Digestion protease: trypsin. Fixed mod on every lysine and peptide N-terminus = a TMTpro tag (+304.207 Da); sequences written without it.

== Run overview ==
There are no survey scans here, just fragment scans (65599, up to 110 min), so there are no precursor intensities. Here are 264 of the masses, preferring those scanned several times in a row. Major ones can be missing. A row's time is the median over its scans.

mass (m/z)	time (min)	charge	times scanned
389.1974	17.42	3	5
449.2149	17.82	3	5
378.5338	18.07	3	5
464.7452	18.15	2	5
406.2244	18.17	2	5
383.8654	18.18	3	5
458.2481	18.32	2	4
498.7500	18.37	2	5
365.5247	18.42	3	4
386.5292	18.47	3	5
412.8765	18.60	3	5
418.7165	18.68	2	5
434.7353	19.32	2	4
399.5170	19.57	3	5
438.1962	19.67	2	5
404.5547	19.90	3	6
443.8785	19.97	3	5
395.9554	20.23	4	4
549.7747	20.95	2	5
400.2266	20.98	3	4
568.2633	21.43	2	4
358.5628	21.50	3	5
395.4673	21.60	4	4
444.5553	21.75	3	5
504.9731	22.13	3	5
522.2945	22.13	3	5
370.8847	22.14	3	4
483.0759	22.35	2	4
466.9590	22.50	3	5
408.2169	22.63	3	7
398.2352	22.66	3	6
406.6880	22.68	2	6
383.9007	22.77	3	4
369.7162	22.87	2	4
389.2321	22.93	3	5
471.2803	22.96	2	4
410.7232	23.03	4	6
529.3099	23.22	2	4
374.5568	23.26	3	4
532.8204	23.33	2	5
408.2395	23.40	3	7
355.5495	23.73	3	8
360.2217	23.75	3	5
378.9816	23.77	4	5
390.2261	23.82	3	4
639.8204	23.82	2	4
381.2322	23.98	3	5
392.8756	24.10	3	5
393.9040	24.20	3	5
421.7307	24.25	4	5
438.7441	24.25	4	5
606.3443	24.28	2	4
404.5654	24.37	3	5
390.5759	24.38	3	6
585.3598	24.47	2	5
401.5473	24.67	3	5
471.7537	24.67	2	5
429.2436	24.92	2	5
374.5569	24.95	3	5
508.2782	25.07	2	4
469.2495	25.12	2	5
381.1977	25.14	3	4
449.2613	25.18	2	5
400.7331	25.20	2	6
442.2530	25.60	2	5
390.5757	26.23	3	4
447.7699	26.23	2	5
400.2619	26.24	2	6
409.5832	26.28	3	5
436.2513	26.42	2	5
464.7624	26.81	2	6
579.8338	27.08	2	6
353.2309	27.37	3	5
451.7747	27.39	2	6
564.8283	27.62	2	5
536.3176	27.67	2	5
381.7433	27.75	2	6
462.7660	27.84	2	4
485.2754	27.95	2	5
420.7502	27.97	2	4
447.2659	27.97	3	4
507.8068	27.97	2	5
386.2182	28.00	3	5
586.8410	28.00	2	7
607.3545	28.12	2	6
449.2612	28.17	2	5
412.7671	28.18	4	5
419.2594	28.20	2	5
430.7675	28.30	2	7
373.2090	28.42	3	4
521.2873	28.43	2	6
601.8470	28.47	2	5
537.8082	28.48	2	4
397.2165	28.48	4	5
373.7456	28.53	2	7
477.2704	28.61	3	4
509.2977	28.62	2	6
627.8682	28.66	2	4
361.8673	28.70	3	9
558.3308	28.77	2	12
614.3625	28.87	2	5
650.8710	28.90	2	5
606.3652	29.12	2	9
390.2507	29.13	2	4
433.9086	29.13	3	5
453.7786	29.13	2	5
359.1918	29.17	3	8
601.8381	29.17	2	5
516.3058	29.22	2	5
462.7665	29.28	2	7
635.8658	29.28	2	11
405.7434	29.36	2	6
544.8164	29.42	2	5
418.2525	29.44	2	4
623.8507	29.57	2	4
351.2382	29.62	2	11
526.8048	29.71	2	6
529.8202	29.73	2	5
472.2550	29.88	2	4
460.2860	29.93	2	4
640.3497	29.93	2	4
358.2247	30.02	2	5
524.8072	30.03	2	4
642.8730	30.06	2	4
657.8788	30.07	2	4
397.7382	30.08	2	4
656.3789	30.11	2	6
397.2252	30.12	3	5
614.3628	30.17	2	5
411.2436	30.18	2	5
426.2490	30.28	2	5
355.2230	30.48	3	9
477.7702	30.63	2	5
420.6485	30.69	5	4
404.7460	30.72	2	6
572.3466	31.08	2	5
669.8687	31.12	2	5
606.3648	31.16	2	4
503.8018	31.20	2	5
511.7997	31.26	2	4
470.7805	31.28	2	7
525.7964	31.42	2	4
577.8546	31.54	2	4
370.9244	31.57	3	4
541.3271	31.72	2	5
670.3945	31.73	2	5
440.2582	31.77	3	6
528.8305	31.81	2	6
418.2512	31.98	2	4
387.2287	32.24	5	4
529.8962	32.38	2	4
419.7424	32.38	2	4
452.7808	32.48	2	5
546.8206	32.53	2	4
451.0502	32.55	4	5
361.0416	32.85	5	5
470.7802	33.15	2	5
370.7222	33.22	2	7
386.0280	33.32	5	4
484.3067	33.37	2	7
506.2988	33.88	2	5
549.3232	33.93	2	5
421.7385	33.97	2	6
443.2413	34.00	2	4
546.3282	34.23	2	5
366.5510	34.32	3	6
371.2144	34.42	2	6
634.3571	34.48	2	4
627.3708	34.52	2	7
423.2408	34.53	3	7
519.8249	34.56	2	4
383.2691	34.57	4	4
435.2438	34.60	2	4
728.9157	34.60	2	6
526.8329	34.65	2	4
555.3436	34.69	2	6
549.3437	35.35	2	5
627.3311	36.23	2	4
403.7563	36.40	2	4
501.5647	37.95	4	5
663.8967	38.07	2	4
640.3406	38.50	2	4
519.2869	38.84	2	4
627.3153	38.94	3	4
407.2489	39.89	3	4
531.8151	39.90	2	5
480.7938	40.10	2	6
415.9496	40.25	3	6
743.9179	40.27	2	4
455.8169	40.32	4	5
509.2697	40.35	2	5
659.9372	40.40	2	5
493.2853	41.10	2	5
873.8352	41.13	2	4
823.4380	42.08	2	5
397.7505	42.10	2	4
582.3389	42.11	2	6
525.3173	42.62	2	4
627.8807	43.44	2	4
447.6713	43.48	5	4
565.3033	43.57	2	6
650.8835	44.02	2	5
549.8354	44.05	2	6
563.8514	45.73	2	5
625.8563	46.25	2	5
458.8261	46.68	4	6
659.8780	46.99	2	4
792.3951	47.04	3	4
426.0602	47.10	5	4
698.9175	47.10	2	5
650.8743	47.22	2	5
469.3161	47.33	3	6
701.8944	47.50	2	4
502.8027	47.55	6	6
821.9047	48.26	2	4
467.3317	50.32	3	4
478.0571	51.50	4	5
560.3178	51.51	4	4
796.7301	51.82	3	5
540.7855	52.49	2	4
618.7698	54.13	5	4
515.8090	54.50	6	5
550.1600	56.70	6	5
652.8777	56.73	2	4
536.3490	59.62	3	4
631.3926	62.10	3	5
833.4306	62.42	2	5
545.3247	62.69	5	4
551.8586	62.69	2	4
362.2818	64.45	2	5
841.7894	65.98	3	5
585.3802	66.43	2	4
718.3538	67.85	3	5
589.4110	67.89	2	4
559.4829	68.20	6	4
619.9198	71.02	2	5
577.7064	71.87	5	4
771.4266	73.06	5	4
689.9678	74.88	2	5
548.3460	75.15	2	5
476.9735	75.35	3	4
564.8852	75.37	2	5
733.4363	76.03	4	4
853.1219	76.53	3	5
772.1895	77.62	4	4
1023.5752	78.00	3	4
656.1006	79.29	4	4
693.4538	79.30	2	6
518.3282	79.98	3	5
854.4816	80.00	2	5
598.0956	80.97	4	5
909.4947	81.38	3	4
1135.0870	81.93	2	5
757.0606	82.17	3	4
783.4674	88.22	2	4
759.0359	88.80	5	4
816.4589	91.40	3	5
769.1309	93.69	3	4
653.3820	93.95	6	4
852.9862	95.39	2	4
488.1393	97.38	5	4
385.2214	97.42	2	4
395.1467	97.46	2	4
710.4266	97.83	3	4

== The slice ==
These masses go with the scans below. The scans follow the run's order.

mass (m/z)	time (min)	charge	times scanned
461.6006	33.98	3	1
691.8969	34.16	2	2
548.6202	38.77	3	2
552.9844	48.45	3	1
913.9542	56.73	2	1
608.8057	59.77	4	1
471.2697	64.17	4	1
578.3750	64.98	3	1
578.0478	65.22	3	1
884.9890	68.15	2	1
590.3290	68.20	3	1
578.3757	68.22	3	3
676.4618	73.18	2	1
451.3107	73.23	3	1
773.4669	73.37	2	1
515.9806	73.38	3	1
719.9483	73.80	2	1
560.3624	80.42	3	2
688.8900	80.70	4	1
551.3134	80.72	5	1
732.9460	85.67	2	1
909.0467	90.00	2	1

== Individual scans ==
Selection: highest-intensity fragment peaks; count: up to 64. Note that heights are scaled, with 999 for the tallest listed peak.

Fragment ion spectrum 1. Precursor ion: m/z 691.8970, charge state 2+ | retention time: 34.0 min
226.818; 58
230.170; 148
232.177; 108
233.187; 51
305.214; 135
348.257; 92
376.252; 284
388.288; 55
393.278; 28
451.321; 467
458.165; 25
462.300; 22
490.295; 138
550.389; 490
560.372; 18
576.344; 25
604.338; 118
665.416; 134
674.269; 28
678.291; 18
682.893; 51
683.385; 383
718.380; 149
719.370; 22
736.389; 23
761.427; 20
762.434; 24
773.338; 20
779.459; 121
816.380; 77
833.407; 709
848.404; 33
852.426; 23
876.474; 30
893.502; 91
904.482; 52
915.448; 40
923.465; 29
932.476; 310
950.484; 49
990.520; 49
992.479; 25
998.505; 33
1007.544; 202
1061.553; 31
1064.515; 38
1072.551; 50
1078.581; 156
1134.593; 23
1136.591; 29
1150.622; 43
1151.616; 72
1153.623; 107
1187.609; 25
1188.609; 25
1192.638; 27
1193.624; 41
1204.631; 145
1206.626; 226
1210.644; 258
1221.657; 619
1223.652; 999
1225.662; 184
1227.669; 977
Best match: ANNNDVK 0.99
Fragment ions:
  833.407 b_5
  550.389 y_2
  451.321 y_1
  683.385 p-NH3^2
  932.476 b_6
  376.252 b_1
  1007.544 y_6
  718.380 b_4
  490.295 b_2
  305.214 cleaved tag
  665.416 y_3
  779.459 y_4
  604.338 b_3
  348.257 a_1
  893.502 y_5
  816.380 b_5-NH3
  904.482 a_6
  682.893 p-H2O^2
  990.520 y_6-NH3
  915.448 b_6-NH3
  876.474 y_5-NH3
  576.344 a_3
  458.165 internal NNND
  762.434 y_4-NH3
  462.300 a_2

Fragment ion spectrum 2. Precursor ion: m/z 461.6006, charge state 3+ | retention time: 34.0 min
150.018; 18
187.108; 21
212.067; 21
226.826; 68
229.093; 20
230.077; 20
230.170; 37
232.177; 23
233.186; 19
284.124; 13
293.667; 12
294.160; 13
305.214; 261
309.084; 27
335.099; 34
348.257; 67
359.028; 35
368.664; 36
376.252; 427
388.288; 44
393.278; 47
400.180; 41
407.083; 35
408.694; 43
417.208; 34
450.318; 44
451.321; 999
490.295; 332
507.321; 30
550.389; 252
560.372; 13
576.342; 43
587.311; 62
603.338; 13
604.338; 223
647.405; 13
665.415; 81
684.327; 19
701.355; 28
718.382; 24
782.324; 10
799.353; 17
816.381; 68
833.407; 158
Same neutral mass as scan 1, in a different charge state and at about the same time. Recurring here: that scan's b_1, b_2, b_3, b_4, b_5, y_1, y_2 and y_3.
Best match: ANNNDVK 0.99
Fragment ions:
  451.321 y_1
  376.252 b_1
  490.295 b_2
  305.214 cleaved tag
  550.389 y_2
  604.338 b_3
  833.407 b_5
  665.415 y_3
  816.381 b_5-NH3
  348.257 a_1
  587.311 b_3-NH3
  576.342 a_3
  701.355 b_4-NH3
  718.382 b_4
  230.077 internal ND
  229.093 internal NN
  647.405 y_3-H2O

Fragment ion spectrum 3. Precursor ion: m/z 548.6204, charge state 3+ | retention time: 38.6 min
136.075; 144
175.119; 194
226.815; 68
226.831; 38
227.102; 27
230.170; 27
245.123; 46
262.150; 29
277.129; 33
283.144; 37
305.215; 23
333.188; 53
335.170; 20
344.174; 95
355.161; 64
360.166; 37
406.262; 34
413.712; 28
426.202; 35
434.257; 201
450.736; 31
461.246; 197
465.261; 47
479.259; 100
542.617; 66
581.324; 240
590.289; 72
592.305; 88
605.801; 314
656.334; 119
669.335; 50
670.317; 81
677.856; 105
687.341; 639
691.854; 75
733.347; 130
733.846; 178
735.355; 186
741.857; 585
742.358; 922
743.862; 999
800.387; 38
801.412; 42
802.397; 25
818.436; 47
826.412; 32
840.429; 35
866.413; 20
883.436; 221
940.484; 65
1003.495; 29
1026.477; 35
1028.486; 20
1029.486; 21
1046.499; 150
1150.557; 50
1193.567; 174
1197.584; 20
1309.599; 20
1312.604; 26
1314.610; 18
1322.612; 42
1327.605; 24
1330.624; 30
Best match: EFYGRPEQASR 0.99
Fragment ions:
  687.341 y_6
  605.801 y_10^2
  581.324 b_2
  883.436 y_8-NH3
  434.257 b_1
  461.246 y_4
  175.119 y_1
  1193.567 y_10-NH3
  1046.499 y_9-NH3
  136.075 immonium Y
  656.334 b_8^2
  479.259 b_5^2
  344.174 y_6^2
  592.305 b_7^2
  670.317 y_6-NH3
  691.854 b_9^2
  590.289 y_5
  542.617 p-H2O^3
  940.484 b_5-NH3
  355.161 internal PEQ
  333.188 y_3
  669.335 y_6-H2O
  245.123 y_2-NH3
  801.412 b_4
  406.262 a_1
  826.412 y_7-NH3
  450.736 y_8^2
  262.150 y_2
  413.712 y_7-NH3^2
  227.102 internal PE
  305.215 cleaved tag
  335.170 y_6-H2O^2

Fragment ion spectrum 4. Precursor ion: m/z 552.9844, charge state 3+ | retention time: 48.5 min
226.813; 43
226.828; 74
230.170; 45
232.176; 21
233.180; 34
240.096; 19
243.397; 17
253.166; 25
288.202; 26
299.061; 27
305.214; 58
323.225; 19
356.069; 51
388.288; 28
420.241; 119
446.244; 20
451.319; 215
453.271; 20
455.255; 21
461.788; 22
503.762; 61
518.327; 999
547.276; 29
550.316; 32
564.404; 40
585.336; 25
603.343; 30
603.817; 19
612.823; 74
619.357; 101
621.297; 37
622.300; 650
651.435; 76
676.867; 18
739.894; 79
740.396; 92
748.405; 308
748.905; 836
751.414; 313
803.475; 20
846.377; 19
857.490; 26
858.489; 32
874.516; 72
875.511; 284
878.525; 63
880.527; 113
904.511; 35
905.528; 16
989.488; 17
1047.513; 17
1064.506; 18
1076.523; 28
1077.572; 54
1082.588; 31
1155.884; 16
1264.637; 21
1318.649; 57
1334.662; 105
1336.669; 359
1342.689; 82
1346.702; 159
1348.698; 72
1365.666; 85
Best match: DSDLRDSIK 0.99
Fragment ions:
  518.327 y_6^2
  622.300 b_3
  451.319 y_1
  420.241 b_1
  619.357 y_8^2
  651.435 y_3
  503.762 b_6^2
  305.214 cleaved tag
  564.404 y_2
  547.276 b_7^2
  1076.523 b_7-NH3
  461.788 y_5^2
  453.271 y_5-NH3^2
  446.244 b_5^2
  603.817 b_8^2
  989.488 b_6-NH3
  905.528 y_5-NH3

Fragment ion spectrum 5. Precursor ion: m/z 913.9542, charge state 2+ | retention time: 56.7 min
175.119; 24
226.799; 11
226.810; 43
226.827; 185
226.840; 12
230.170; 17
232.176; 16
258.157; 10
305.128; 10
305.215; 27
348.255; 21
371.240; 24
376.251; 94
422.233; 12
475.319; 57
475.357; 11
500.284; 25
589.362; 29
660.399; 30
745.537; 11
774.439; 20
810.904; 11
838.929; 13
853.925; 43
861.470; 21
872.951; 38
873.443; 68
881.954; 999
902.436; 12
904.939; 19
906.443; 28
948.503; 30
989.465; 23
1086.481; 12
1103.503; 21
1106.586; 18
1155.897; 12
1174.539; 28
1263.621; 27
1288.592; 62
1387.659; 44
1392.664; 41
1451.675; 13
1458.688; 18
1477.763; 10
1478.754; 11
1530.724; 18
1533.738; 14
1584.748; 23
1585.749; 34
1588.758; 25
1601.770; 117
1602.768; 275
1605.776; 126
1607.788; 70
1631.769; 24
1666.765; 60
Best match: AVNANSSWEEIM[Oxidation]R 0.90
Fragment ions:
  881.954 p-CH4SO^2
  376.251 b_1
  1288.592 y_11-CH4SO
  475.319 b_2
  1387.659 y_12-CH4SO
  1392.664 b_10
  660.399 b_4
  948.503 b_7
  589.362 b_3
  1174.539 y_10-CH4SO
  1263.621 b_9
  305.215 cleaved tag
  500.284 y_4-CH4SO
  175.119 y_1
  371.240 y_3-CH4SO
  989.465 y_8-CH4SO
  1103.503 y_9-CH4SO
  348.255 a_1
  861.470 b_6
  774.439 b_5
  904.939 p-H2O^2
  902.436 y_7-CH4SO
  258.157 y_2-CH4SO
  305.128 y_2-NH3

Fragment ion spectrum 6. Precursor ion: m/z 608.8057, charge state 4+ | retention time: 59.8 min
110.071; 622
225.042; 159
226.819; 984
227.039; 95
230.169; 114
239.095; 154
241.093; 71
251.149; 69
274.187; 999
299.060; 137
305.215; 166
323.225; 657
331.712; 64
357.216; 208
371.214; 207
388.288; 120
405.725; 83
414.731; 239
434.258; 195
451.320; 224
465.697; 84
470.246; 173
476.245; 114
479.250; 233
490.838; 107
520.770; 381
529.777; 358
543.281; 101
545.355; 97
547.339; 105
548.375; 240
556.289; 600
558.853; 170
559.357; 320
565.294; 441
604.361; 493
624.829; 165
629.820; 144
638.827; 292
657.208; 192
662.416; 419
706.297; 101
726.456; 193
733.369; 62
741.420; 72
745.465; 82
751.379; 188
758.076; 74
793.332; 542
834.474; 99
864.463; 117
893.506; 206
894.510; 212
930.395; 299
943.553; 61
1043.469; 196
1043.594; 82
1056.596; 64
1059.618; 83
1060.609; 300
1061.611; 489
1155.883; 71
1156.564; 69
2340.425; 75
Best match: ELGHSETAFLLHSDDSDVR 0.99
Fragment ions:
  274.187 y_2
  110.071 immonium H
  556.289 b_8-H2O^2
  793.332 y_7
  604.361 b_3
  565.294 b_8^2
  520.770 b_7-H2O^2
  529.777 b_7^2
  930.395 y_8
  638.827 b_9^2
  414.731 b_5^2
  479.250 b_6^2
  371.214 b_4^2
  1043.469 y_9
  434.258 b_1
  470.246 b_6-H2O^2
  305.215 cleaved tag
  629.820 b_9-H2O^2
  476.245 y_4
  547.339 b_2
  706.297 y_6
  465.697 y_8^2
  405.725 b_5-H2O^2
  741.420 b_4
  1156.564 y_10
  251.149 internal LH

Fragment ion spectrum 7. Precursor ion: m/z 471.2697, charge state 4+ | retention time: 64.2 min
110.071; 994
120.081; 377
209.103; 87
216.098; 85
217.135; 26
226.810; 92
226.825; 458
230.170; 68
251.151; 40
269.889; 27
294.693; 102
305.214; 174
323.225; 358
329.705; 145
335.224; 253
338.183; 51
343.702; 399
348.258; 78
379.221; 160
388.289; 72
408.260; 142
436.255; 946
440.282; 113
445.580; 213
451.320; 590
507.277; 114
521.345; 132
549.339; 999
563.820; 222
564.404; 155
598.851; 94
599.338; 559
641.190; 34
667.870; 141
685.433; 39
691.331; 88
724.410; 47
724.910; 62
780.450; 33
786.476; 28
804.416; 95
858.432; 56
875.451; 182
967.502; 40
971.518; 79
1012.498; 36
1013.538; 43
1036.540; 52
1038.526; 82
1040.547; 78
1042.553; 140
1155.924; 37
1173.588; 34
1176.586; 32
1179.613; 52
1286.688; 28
Best match: unassigned

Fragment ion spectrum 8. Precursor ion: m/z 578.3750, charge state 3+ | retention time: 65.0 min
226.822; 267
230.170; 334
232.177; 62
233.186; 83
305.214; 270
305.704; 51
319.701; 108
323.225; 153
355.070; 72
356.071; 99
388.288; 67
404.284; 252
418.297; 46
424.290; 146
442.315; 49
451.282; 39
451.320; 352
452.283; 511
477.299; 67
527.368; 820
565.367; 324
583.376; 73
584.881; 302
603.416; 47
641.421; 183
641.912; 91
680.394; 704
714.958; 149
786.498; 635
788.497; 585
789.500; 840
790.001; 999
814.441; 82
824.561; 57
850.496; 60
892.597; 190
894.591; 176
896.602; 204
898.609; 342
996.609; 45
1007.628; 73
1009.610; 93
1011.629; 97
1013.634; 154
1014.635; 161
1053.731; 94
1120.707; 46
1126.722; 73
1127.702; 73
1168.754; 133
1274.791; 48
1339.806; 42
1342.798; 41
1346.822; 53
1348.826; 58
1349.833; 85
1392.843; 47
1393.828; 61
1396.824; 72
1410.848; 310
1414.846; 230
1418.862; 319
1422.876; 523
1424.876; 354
Best match: FIN[Deamidated]GLKK 0.98
Fragment ions:
  527.368 y_4^2
  680.394 b_3
  452.283 b_1
  451.320 y_1
  565.367 b_2
  584.881 y_5^2
  305.214 cleaved tag
  641.421 y_6^2
  424.290 a_1
  1168.754 y_5
  1053.731 y_4
  850.496 b_5
  442.315 y_2^2
  603.416 internal GLK

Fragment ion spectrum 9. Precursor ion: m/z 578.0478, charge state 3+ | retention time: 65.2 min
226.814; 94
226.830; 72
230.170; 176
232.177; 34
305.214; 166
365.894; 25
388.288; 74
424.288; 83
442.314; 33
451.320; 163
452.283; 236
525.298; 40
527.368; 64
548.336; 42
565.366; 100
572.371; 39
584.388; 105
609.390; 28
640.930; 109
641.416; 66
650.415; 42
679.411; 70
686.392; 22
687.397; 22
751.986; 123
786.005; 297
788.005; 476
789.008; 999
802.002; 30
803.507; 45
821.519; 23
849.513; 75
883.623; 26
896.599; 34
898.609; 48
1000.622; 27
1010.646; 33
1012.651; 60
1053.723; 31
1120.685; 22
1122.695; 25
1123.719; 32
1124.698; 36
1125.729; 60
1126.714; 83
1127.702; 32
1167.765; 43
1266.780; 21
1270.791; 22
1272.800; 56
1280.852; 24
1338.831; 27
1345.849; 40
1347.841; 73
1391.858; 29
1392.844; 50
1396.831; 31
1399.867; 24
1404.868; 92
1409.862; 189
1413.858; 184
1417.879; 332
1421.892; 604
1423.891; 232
Compared with scan 8, the neutral mass is about 0.98 Da lighter. The peaks in common include scan 8's b_1, b_2, y_1, y_2^2, y_4 and y_4^2. Moved by the same mass, divided by the ion's charge: scan 8's b_3 to 679.411, b_5 to 849.513, y_5 to 1167.765, y_5^2 to 584.388, y_6^2 to 640.930.
Best match: FINGLKK 0.98
Fragment ions:
  452.283 b_1
  305.214 cleaved tag
  451.320 y_1
  640.930 y_6^2
  584.388 y_5^2
  565.366 b_2
  424.288 a_1
  849.513 b_5
  679.411 b_3
  641.416 b_6^2
  527.368 y_4^2
  1167.765 y_5
  572.371 p-NH3^3
  442.314 y_2^2
  1053.723 y_4
  883.623 y_2
  1280.852 y_6
  821.519 a_5

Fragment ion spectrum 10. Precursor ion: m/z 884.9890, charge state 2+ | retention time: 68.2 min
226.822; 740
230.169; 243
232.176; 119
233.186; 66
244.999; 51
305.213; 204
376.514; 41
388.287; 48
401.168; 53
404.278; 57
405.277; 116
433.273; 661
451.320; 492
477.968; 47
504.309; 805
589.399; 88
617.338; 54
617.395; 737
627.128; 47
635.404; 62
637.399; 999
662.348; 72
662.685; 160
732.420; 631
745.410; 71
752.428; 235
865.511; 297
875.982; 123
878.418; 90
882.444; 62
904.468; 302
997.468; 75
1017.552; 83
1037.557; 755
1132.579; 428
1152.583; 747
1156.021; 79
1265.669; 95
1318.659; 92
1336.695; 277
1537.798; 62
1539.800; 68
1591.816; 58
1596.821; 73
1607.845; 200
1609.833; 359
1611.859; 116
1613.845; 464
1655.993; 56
Best match: QAIN[Deamidated]GDLDWK 0.99
Fragment ions:
  637.399 y_2
  504.309 b_2
  1037.557 y_6
  1152.583 y_7
  617.395 b_3
  433.273 b_1
  732.420 b_4
  451.320 y_1
  1132.579 b_8
  904.468 b_6
  865.511 y_4
  1336.695 y_9
  752.428 y_3
  305.213 cleaved tag
  875.982 p-H2O^2
  405.277 a_1
  1265.669 y_8
  1318.659 b_9
  589.399 a_3
  1017.552 b_7
  401.168 internal IN[Deamidated]GD

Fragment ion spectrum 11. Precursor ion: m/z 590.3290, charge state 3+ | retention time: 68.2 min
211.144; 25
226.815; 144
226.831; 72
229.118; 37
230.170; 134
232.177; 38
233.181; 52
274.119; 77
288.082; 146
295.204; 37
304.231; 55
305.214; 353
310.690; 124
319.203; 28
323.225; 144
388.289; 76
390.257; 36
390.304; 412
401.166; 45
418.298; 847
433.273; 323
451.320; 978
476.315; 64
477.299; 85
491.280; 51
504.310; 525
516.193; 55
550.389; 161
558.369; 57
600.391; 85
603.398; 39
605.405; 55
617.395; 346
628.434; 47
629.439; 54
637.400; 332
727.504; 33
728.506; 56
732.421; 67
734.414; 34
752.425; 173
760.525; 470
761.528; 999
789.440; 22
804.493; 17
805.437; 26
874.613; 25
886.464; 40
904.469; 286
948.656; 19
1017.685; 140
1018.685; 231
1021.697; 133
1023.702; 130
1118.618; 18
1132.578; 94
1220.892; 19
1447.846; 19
The same neutral mass as scan 10, in a different charge state and at about the same time. Recurring here: scan 10's b_2, b_3, b_4, b_6, b_8, y_1, y_2 and y_3.
Best match: QAIN[Deamidated]GDLDWK 0.99
Fragment ions:
  451.320 y_1
  504.310 b_2
  305.214 cleaved tag
  617.395 b_3
  637.400 y_2
  433.273 b_1
  904.469 b_6
  752.425 y_3
  288.082 internal N[Deamidated]GD
  310.690 y_2-NH3^2
  1132.578 b_8
  732.421 b_4
  476.315 a_2
  401.166 internal IN[Deamidated]GD
  886.464 b_6-H2O
  734.414 y_3-H2O
  319.203 y_2^2
  789.440 b_5

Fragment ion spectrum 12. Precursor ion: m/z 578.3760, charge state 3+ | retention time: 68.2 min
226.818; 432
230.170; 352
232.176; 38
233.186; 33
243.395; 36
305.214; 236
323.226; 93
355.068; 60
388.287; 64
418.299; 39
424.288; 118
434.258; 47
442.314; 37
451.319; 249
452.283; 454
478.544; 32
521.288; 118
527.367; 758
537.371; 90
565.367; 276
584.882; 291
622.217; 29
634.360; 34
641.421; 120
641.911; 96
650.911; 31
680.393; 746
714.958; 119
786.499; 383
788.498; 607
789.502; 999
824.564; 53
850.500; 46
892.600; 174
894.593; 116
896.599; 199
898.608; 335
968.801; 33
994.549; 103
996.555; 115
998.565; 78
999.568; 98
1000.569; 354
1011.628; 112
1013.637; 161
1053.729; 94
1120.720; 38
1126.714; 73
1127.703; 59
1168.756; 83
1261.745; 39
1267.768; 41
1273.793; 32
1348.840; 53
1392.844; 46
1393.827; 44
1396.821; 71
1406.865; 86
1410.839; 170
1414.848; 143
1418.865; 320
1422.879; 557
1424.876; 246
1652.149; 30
The same precursor as scan 8, but 3 min later. The peaks in common include that scan's b_5, y_1, y_2^2, y_4, y_4^2, y_5, y_5^2 and y_6^2.
Best match: FIN[Deamidated]GLKK 0.98
Fragment ions:
  527.367 y_4^2
  680.393 b_3
  452.283 b_1
  584.882 y_5^2
  565.367 b_2
  451.319 y_1
  305.214 cleaved tag
  641.421 y_6^2
  424.288 a_1
  1053.729 y_4
  537.371 a_2
  1168.756 y_5
  850.500 b_5
  442.314 y_2^2

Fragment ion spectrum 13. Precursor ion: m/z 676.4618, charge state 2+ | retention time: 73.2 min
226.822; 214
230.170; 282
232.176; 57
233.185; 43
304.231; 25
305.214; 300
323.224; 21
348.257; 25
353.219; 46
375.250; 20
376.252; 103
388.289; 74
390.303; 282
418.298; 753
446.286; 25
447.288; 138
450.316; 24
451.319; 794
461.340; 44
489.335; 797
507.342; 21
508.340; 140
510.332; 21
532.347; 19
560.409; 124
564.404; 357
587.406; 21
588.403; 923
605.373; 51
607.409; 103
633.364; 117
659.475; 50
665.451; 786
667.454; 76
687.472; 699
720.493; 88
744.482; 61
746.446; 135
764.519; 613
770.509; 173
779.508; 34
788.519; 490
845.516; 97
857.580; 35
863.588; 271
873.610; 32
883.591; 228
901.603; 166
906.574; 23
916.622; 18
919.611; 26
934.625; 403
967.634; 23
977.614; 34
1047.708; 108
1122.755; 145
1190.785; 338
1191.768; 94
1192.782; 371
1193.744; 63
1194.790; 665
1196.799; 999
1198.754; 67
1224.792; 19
Best match: LAVVTIK 0.80; LAVVTLK 0.20
Fragment ions under the best match:
  588.403 b_3
  489.335 b_2
  451.319 y_1
  665.451 y_3
  418.298 b_1
  687.472 b_4
  764.519 y_4
  788.519 b_5
  934.625 y_6
  564.404 y_2
  305.214 cleaved tag
  390.303 a_1
  863.588 y_5
  883.591 b_6-H2O
  770.509 b_5-H2O
  901.603 b_6
  560.409 a_3
  667.454 p-H2O^2
  659.475 a_4
  461.340 a_2
  873.610 a_6
  916.622 y_6-H2O
Further peaks fit a co-eluting peptide: AAWLVGK, 2+, precursor 676.93. Ions: b_2 447.288, y_2 508.340, y_3 607.409, b_3 633.364, y_4 720.493, b_4 746.446, b_5 845.516, y_5 906.574, y_6 977.614

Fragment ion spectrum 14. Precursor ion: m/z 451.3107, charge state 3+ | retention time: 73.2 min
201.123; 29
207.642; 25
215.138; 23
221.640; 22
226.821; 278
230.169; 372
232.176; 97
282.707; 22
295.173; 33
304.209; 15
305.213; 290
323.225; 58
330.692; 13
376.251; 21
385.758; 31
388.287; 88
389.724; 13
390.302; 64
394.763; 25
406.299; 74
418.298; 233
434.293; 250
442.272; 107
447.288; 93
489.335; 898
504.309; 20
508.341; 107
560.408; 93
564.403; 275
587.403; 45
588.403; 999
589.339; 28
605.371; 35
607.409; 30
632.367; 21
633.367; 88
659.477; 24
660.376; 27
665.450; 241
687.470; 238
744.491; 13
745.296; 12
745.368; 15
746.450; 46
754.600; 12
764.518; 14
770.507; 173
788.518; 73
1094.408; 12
Best match: LAVVTIK 0.75; LAVVTLK 0.20
Fragment ions under the best match:
  588.403 b_3
  489.335 b_2
  305.213 cleaved tag
  564.403 y_2
  434.293 y_1-NH3
  665.450 y_3
  687.470 b_4
  418.298 b_1
  770.507 b_5-H2O
  560.408 a_3
  788.518 b_5
  390.302 a_1
  201.123 internal VT
  659.477 a_4
  215.138 internal TI
  282.707 y_2^2
  764.518 y_4

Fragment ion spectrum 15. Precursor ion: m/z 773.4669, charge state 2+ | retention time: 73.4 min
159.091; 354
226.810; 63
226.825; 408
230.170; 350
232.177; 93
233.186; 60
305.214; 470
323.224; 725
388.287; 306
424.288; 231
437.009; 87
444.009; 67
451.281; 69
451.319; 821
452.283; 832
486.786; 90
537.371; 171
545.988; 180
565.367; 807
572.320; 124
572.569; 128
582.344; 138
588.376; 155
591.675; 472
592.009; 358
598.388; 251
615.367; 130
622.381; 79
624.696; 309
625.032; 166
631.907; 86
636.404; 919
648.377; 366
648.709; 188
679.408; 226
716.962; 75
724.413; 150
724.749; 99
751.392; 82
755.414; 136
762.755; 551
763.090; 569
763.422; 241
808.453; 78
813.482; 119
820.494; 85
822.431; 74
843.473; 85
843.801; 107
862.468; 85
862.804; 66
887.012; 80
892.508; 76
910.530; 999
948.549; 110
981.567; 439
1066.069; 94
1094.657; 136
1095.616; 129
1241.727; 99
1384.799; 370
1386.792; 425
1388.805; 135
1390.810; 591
Best match: FIAPSQFK 0.99
Fragment ions:
  910.530 y_5
  636.404 b_3
  452.283 b_1
  451.319 y_1
  565.367 b_2
  305.214 cleaved tag
  981.567 y_6
  598.388 y_2
  424.288 a_1
  537.371 a_2
  1094.657 y_7
  1095.616 b_7
  813.482 y_4
  948.549 b_6
  820.494 b_5

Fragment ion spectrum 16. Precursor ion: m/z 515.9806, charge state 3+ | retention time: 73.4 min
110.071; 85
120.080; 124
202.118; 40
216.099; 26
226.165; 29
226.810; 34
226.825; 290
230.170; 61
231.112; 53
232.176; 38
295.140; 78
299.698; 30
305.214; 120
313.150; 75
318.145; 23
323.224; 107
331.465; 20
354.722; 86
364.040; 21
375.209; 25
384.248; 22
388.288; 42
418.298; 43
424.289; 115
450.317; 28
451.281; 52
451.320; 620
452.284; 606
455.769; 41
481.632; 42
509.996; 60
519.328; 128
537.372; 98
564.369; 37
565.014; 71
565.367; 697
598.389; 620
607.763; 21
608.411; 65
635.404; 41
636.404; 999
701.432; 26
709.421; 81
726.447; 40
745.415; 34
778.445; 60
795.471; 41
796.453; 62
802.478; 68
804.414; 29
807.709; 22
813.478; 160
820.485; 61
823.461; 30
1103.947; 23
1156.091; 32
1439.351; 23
Same neutral mass as scan 15, at another charge and at about the same time. The peaks in common include that scan's b_1, b_2, b_3, b_5, y_1, y_2 and y_4.
Best match: FIAPSQFK 0.99
Fragment ions:
  636.404 b_3
  565.367 b_2
  451.320 y_1
  598.389 y_2
  452.284 b_1
  813.478 y_4
  120.080 immonium F
  305.214 cleaved tag
  424.289 a_1
  537.372 a_2
  709.421 y_3-NH3
  295.140 internal PSQ-H2O
  313.150 internal PSQ
  802.478 b_5-H2O
  608.411 a_3
  796.453 y_4-NH3
  820.485 b_5
  795.471 y_4-H2O
  455.769 y_5^2
  726.447 y_3
  299.698 y_2^2
  226.165 y_1^2
  216.099 internal SQ

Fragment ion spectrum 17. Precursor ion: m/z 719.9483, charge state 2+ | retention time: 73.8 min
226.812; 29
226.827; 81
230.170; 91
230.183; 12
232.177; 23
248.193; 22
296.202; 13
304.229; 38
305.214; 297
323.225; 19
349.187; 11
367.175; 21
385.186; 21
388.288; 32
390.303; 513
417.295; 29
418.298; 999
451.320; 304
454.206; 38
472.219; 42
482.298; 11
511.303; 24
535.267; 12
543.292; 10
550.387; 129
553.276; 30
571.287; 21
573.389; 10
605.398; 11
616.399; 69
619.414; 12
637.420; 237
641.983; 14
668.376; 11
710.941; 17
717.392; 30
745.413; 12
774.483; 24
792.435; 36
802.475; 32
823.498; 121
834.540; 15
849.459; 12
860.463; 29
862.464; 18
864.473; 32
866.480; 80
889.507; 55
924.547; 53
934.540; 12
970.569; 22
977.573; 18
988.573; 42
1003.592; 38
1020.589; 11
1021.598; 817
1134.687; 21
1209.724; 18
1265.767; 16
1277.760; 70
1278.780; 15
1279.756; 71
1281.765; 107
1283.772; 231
Best match: IPTWSVK 0.99
Fragment ions:
  418.298 b_1
  1021.598 y_6
  390.303 a_1
  451.320 y_1
  305.214 cleaved tag
  637.420 y_3
  550.387 y_2
  823.498 y_4
  616.399 b_3
  889.507 b_5
  924.547 y_5
  988.573 b_6
  472.219 internal PTWS
  1003.592 y_6-H2O
  802.475 b_4
  511.303 y_6^2
  774.483 a_4
  970.569 b_6-H2O
  385.186 internal PTW
  571.287 internal PTWSV
  367.175 internal PTW-H2O
  710.941 p-H2O^2
  619.414 y_3-H2O

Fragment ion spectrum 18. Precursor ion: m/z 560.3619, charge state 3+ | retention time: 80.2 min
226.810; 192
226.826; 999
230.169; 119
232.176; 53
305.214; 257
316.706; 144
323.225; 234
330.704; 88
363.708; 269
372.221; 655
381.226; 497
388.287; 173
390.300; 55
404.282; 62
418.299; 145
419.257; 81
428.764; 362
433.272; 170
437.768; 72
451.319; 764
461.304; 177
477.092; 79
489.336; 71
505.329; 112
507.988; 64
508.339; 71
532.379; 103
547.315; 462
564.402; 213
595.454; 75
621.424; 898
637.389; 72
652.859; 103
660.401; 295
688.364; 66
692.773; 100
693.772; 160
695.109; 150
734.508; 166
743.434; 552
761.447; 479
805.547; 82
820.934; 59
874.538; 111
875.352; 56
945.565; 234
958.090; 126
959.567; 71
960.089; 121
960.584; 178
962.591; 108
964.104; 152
Best match: QNITIALGLK 0.99
Fragment ions:
  621.424 y_3
  451.319 y_1
  743.434 b_4-H2O
  761.447 b_4
  547.315 b_2
  660.401 b_3
  305.214 cleaved tag
  945.565 b_6
  564.402 y_2
  433.272 b_1
  734.508 y_4
  874.538 b_5
  805.547 y_5

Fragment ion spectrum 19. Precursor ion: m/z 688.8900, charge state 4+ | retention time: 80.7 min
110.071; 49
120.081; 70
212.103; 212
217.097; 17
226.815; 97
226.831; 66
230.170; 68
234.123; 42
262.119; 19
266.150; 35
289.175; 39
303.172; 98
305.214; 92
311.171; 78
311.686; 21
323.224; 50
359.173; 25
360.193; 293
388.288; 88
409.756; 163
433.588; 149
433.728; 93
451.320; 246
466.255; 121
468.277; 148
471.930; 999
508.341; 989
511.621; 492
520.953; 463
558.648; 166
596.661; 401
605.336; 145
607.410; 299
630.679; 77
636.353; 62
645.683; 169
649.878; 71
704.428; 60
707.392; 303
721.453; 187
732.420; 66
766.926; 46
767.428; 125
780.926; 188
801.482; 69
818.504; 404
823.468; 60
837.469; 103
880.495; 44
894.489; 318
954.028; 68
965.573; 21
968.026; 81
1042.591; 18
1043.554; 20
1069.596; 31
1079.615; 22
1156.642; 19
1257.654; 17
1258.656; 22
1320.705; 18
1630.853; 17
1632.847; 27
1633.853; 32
Best match: YHNFKDFINFPNVGK 0.99
Fragment ions:
  471.930 b_6^3
  508.341 y_2
  520.953 b_7^3
  818.504 y_5
  596.661 b_9^3
  894.489 b_9^2
  707.392 b_6^2
  607.410 y_3
  360.193 b_3^2
  451.320 y_1
  212.103 internal PN
  780.926 b_7^2
  721.453 y_4
  645.683 b_10^3
  558.648 b_8^3
  409.756 y_5^2
  433.588 b_5^3
  468.277 b_1
  605.336 b_2
  837.469 b_8^2
  303.172 b_2^2
  433.728 b_4^2
  305.214 cleaved tag
  968.026 b_10^2
  311.171 internal PNV
  649.878 b_5^2
  120.081 immonium F
  801.482 y_5-NH3
  704.428 y_4-NH3
  110.071 immonium H
  234.123 internal NF-CO
  359.173 internal NFP
  1079.615 y_7
  965.573 y_6
  262.119 internal NF

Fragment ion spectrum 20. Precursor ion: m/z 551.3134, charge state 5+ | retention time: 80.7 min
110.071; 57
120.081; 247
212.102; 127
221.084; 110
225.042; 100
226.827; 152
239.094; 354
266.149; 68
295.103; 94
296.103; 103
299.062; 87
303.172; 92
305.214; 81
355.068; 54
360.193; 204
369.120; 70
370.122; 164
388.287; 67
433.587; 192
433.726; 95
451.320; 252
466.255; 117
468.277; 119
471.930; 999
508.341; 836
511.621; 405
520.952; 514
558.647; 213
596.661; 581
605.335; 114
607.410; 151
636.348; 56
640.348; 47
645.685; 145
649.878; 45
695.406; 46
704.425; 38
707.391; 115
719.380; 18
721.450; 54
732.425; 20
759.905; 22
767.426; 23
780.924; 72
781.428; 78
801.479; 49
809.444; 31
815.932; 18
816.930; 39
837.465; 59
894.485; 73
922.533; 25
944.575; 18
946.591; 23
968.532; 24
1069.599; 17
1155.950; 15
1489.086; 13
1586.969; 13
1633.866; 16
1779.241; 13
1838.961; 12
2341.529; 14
Same neutral mass as scan 19, in a different charge state and at about the same time. Recurring here: scan 19's b_8^3, b_9^2, b_9^3, b_10^3, y_1, y_2, y_3 and y_4.
Best match: YHNFKDFINFPNVGK 0.99
Fragment ions:
  471.930 b_6^3
  508.341 y_2
  596.661 b_9^3
  520.952 b_7^3
  451.320 y_1
  120.081 immonium F
  558.647 b_8^3
  360.193 b_3^2
  433.587 b_5^3
  607.410 y_3
  645.685 b_10^3
  212.102 internal PN
  468.277 b_1
  707.391 b_6^2
  605.335 b_2
  433.726 b_4^2
  303.172 b_2^2
  305.214 cleaved tag
  781.428 b_7^2 iso1
  894.485 b_9^2
  780.924 b_7^2
  837.465 b_8^2
  110.071 immonium H
  721.450 y_4
  801.479 y_5-NH3
  695.406 internal FKD
  649.878 b_5^2
  704.425 y_4-NH3
  809.444 internal NFKD
  719.380 b_3

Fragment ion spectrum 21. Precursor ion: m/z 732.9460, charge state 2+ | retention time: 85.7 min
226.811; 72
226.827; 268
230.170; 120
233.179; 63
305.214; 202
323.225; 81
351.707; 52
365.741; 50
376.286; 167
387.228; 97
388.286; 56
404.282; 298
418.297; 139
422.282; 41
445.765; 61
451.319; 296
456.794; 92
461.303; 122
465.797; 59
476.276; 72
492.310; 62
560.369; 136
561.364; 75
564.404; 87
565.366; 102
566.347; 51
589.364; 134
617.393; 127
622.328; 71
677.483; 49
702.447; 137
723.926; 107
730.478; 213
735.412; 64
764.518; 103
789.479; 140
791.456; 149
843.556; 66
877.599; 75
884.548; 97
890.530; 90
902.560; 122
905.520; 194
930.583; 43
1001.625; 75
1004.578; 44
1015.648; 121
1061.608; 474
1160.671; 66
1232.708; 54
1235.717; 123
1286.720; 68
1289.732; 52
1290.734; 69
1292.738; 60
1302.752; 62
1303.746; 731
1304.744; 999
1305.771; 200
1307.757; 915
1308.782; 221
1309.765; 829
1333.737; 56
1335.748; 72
Best match: VGVGLISAFAAR 0.99
Fragment ions:
  1061.608 y_11
  404.282 b_1
  730.478 b_5
  305.214 cleaved tag
  905.520 y_9
  376.286 a_1
  560.369 b_3
  617.393 b_4
  461.303 b_2
  1001.625 b_8
  622.328 y_6
  843.556 b_6
  735.412 y_7
  1004.578 y_10
  930.583 b_7
Further peaks fit a co-eluting peptide: GNILSLIK, 2+, precursor 733.48. Ions: y_1 451.319, b_2 476.276, y_2 564.404, b_3 589.364, y_3 677.483, b_4 702.447, y_4 764.518, b_5 789.479, y_5 877.599, b_6 902.560, b_7 1015.648

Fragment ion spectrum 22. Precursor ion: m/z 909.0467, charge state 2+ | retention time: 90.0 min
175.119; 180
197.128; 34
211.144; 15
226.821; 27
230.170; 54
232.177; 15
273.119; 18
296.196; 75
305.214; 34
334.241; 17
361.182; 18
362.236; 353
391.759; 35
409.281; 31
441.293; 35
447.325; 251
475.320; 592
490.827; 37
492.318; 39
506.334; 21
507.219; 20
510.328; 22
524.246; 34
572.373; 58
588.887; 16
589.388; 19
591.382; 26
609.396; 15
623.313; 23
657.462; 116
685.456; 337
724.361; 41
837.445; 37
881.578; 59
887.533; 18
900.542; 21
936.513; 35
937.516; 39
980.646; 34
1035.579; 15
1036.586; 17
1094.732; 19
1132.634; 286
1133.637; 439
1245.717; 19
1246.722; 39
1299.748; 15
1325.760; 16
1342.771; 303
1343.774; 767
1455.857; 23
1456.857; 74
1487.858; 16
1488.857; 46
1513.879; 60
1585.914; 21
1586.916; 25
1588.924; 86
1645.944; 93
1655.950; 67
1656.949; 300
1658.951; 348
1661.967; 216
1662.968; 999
Best match: GLPIPVVITVYADR 0.99
Fragment ions:
  475.320 b_2
  362.236 b_1
  685.456 b_4
  1342.771 y_12
  1132.634 y_10
  447.325 a_2
  175.119 y_1
  657.462 a_4
  296.196 internal PVV
  881.578 b_6
  572.373 b_3
  724.361 y_6
  937.516 y_8 iso1
  837.445 y_7
  936.513 y_8
  524.246 y_4
  980.646 b_7
  305.214 cleaved tag
  409.281 internal IPVV
  1455.857 y_13
  623.313 y_5
  510.328 internal PVVIT
  506.334 internal PIPVV
  507.219 y_4-NH3
  1245.717 y_11
  273.119 y_2-NH3
  361.182 y_3
  1036.586 y_9 iso1
  334.241 a_1
  1035.579 y_9
  609.396 internal PVVITV

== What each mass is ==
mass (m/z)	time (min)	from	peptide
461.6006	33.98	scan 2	ANNNDVK
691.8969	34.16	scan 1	ANNNDVK
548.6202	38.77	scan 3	EFYGRPEQASR
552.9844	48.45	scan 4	DSDLRDSIK
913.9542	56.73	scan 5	AVNANSSWEEIM[Oxidation]R
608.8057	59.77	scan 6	ELGHSETAFLLHSDDSDVR
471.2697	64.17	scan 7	no label
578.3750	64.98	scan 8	FIN[Deamidated]GLKK
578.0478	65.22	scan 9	FINGLKK
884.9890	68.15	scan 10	QAIN[Deamidated]GDLDWK
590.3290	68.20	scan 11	QAIN[Deamidated]GDLDWK
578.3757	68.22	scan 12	FIN[Deamidated]GLKK
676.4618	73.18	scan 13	LAVVTIK (I or L uncertain)
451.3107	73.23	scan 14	LAVVTIK (I or L uncertain)
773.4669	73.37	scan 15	FIAPSQFK
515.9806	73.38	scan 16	FIAPSQFK
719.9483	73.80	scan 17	IPTWSVK
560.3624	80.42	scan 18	QNITIALGLK
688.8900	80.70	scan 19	YHNFKDFINFPNVGK
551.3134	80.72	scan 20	YHNFKDFINFPNVGK
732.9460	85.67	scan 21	VGVGLISAFAAR
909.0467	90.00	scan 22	GLPIPVVITVYADR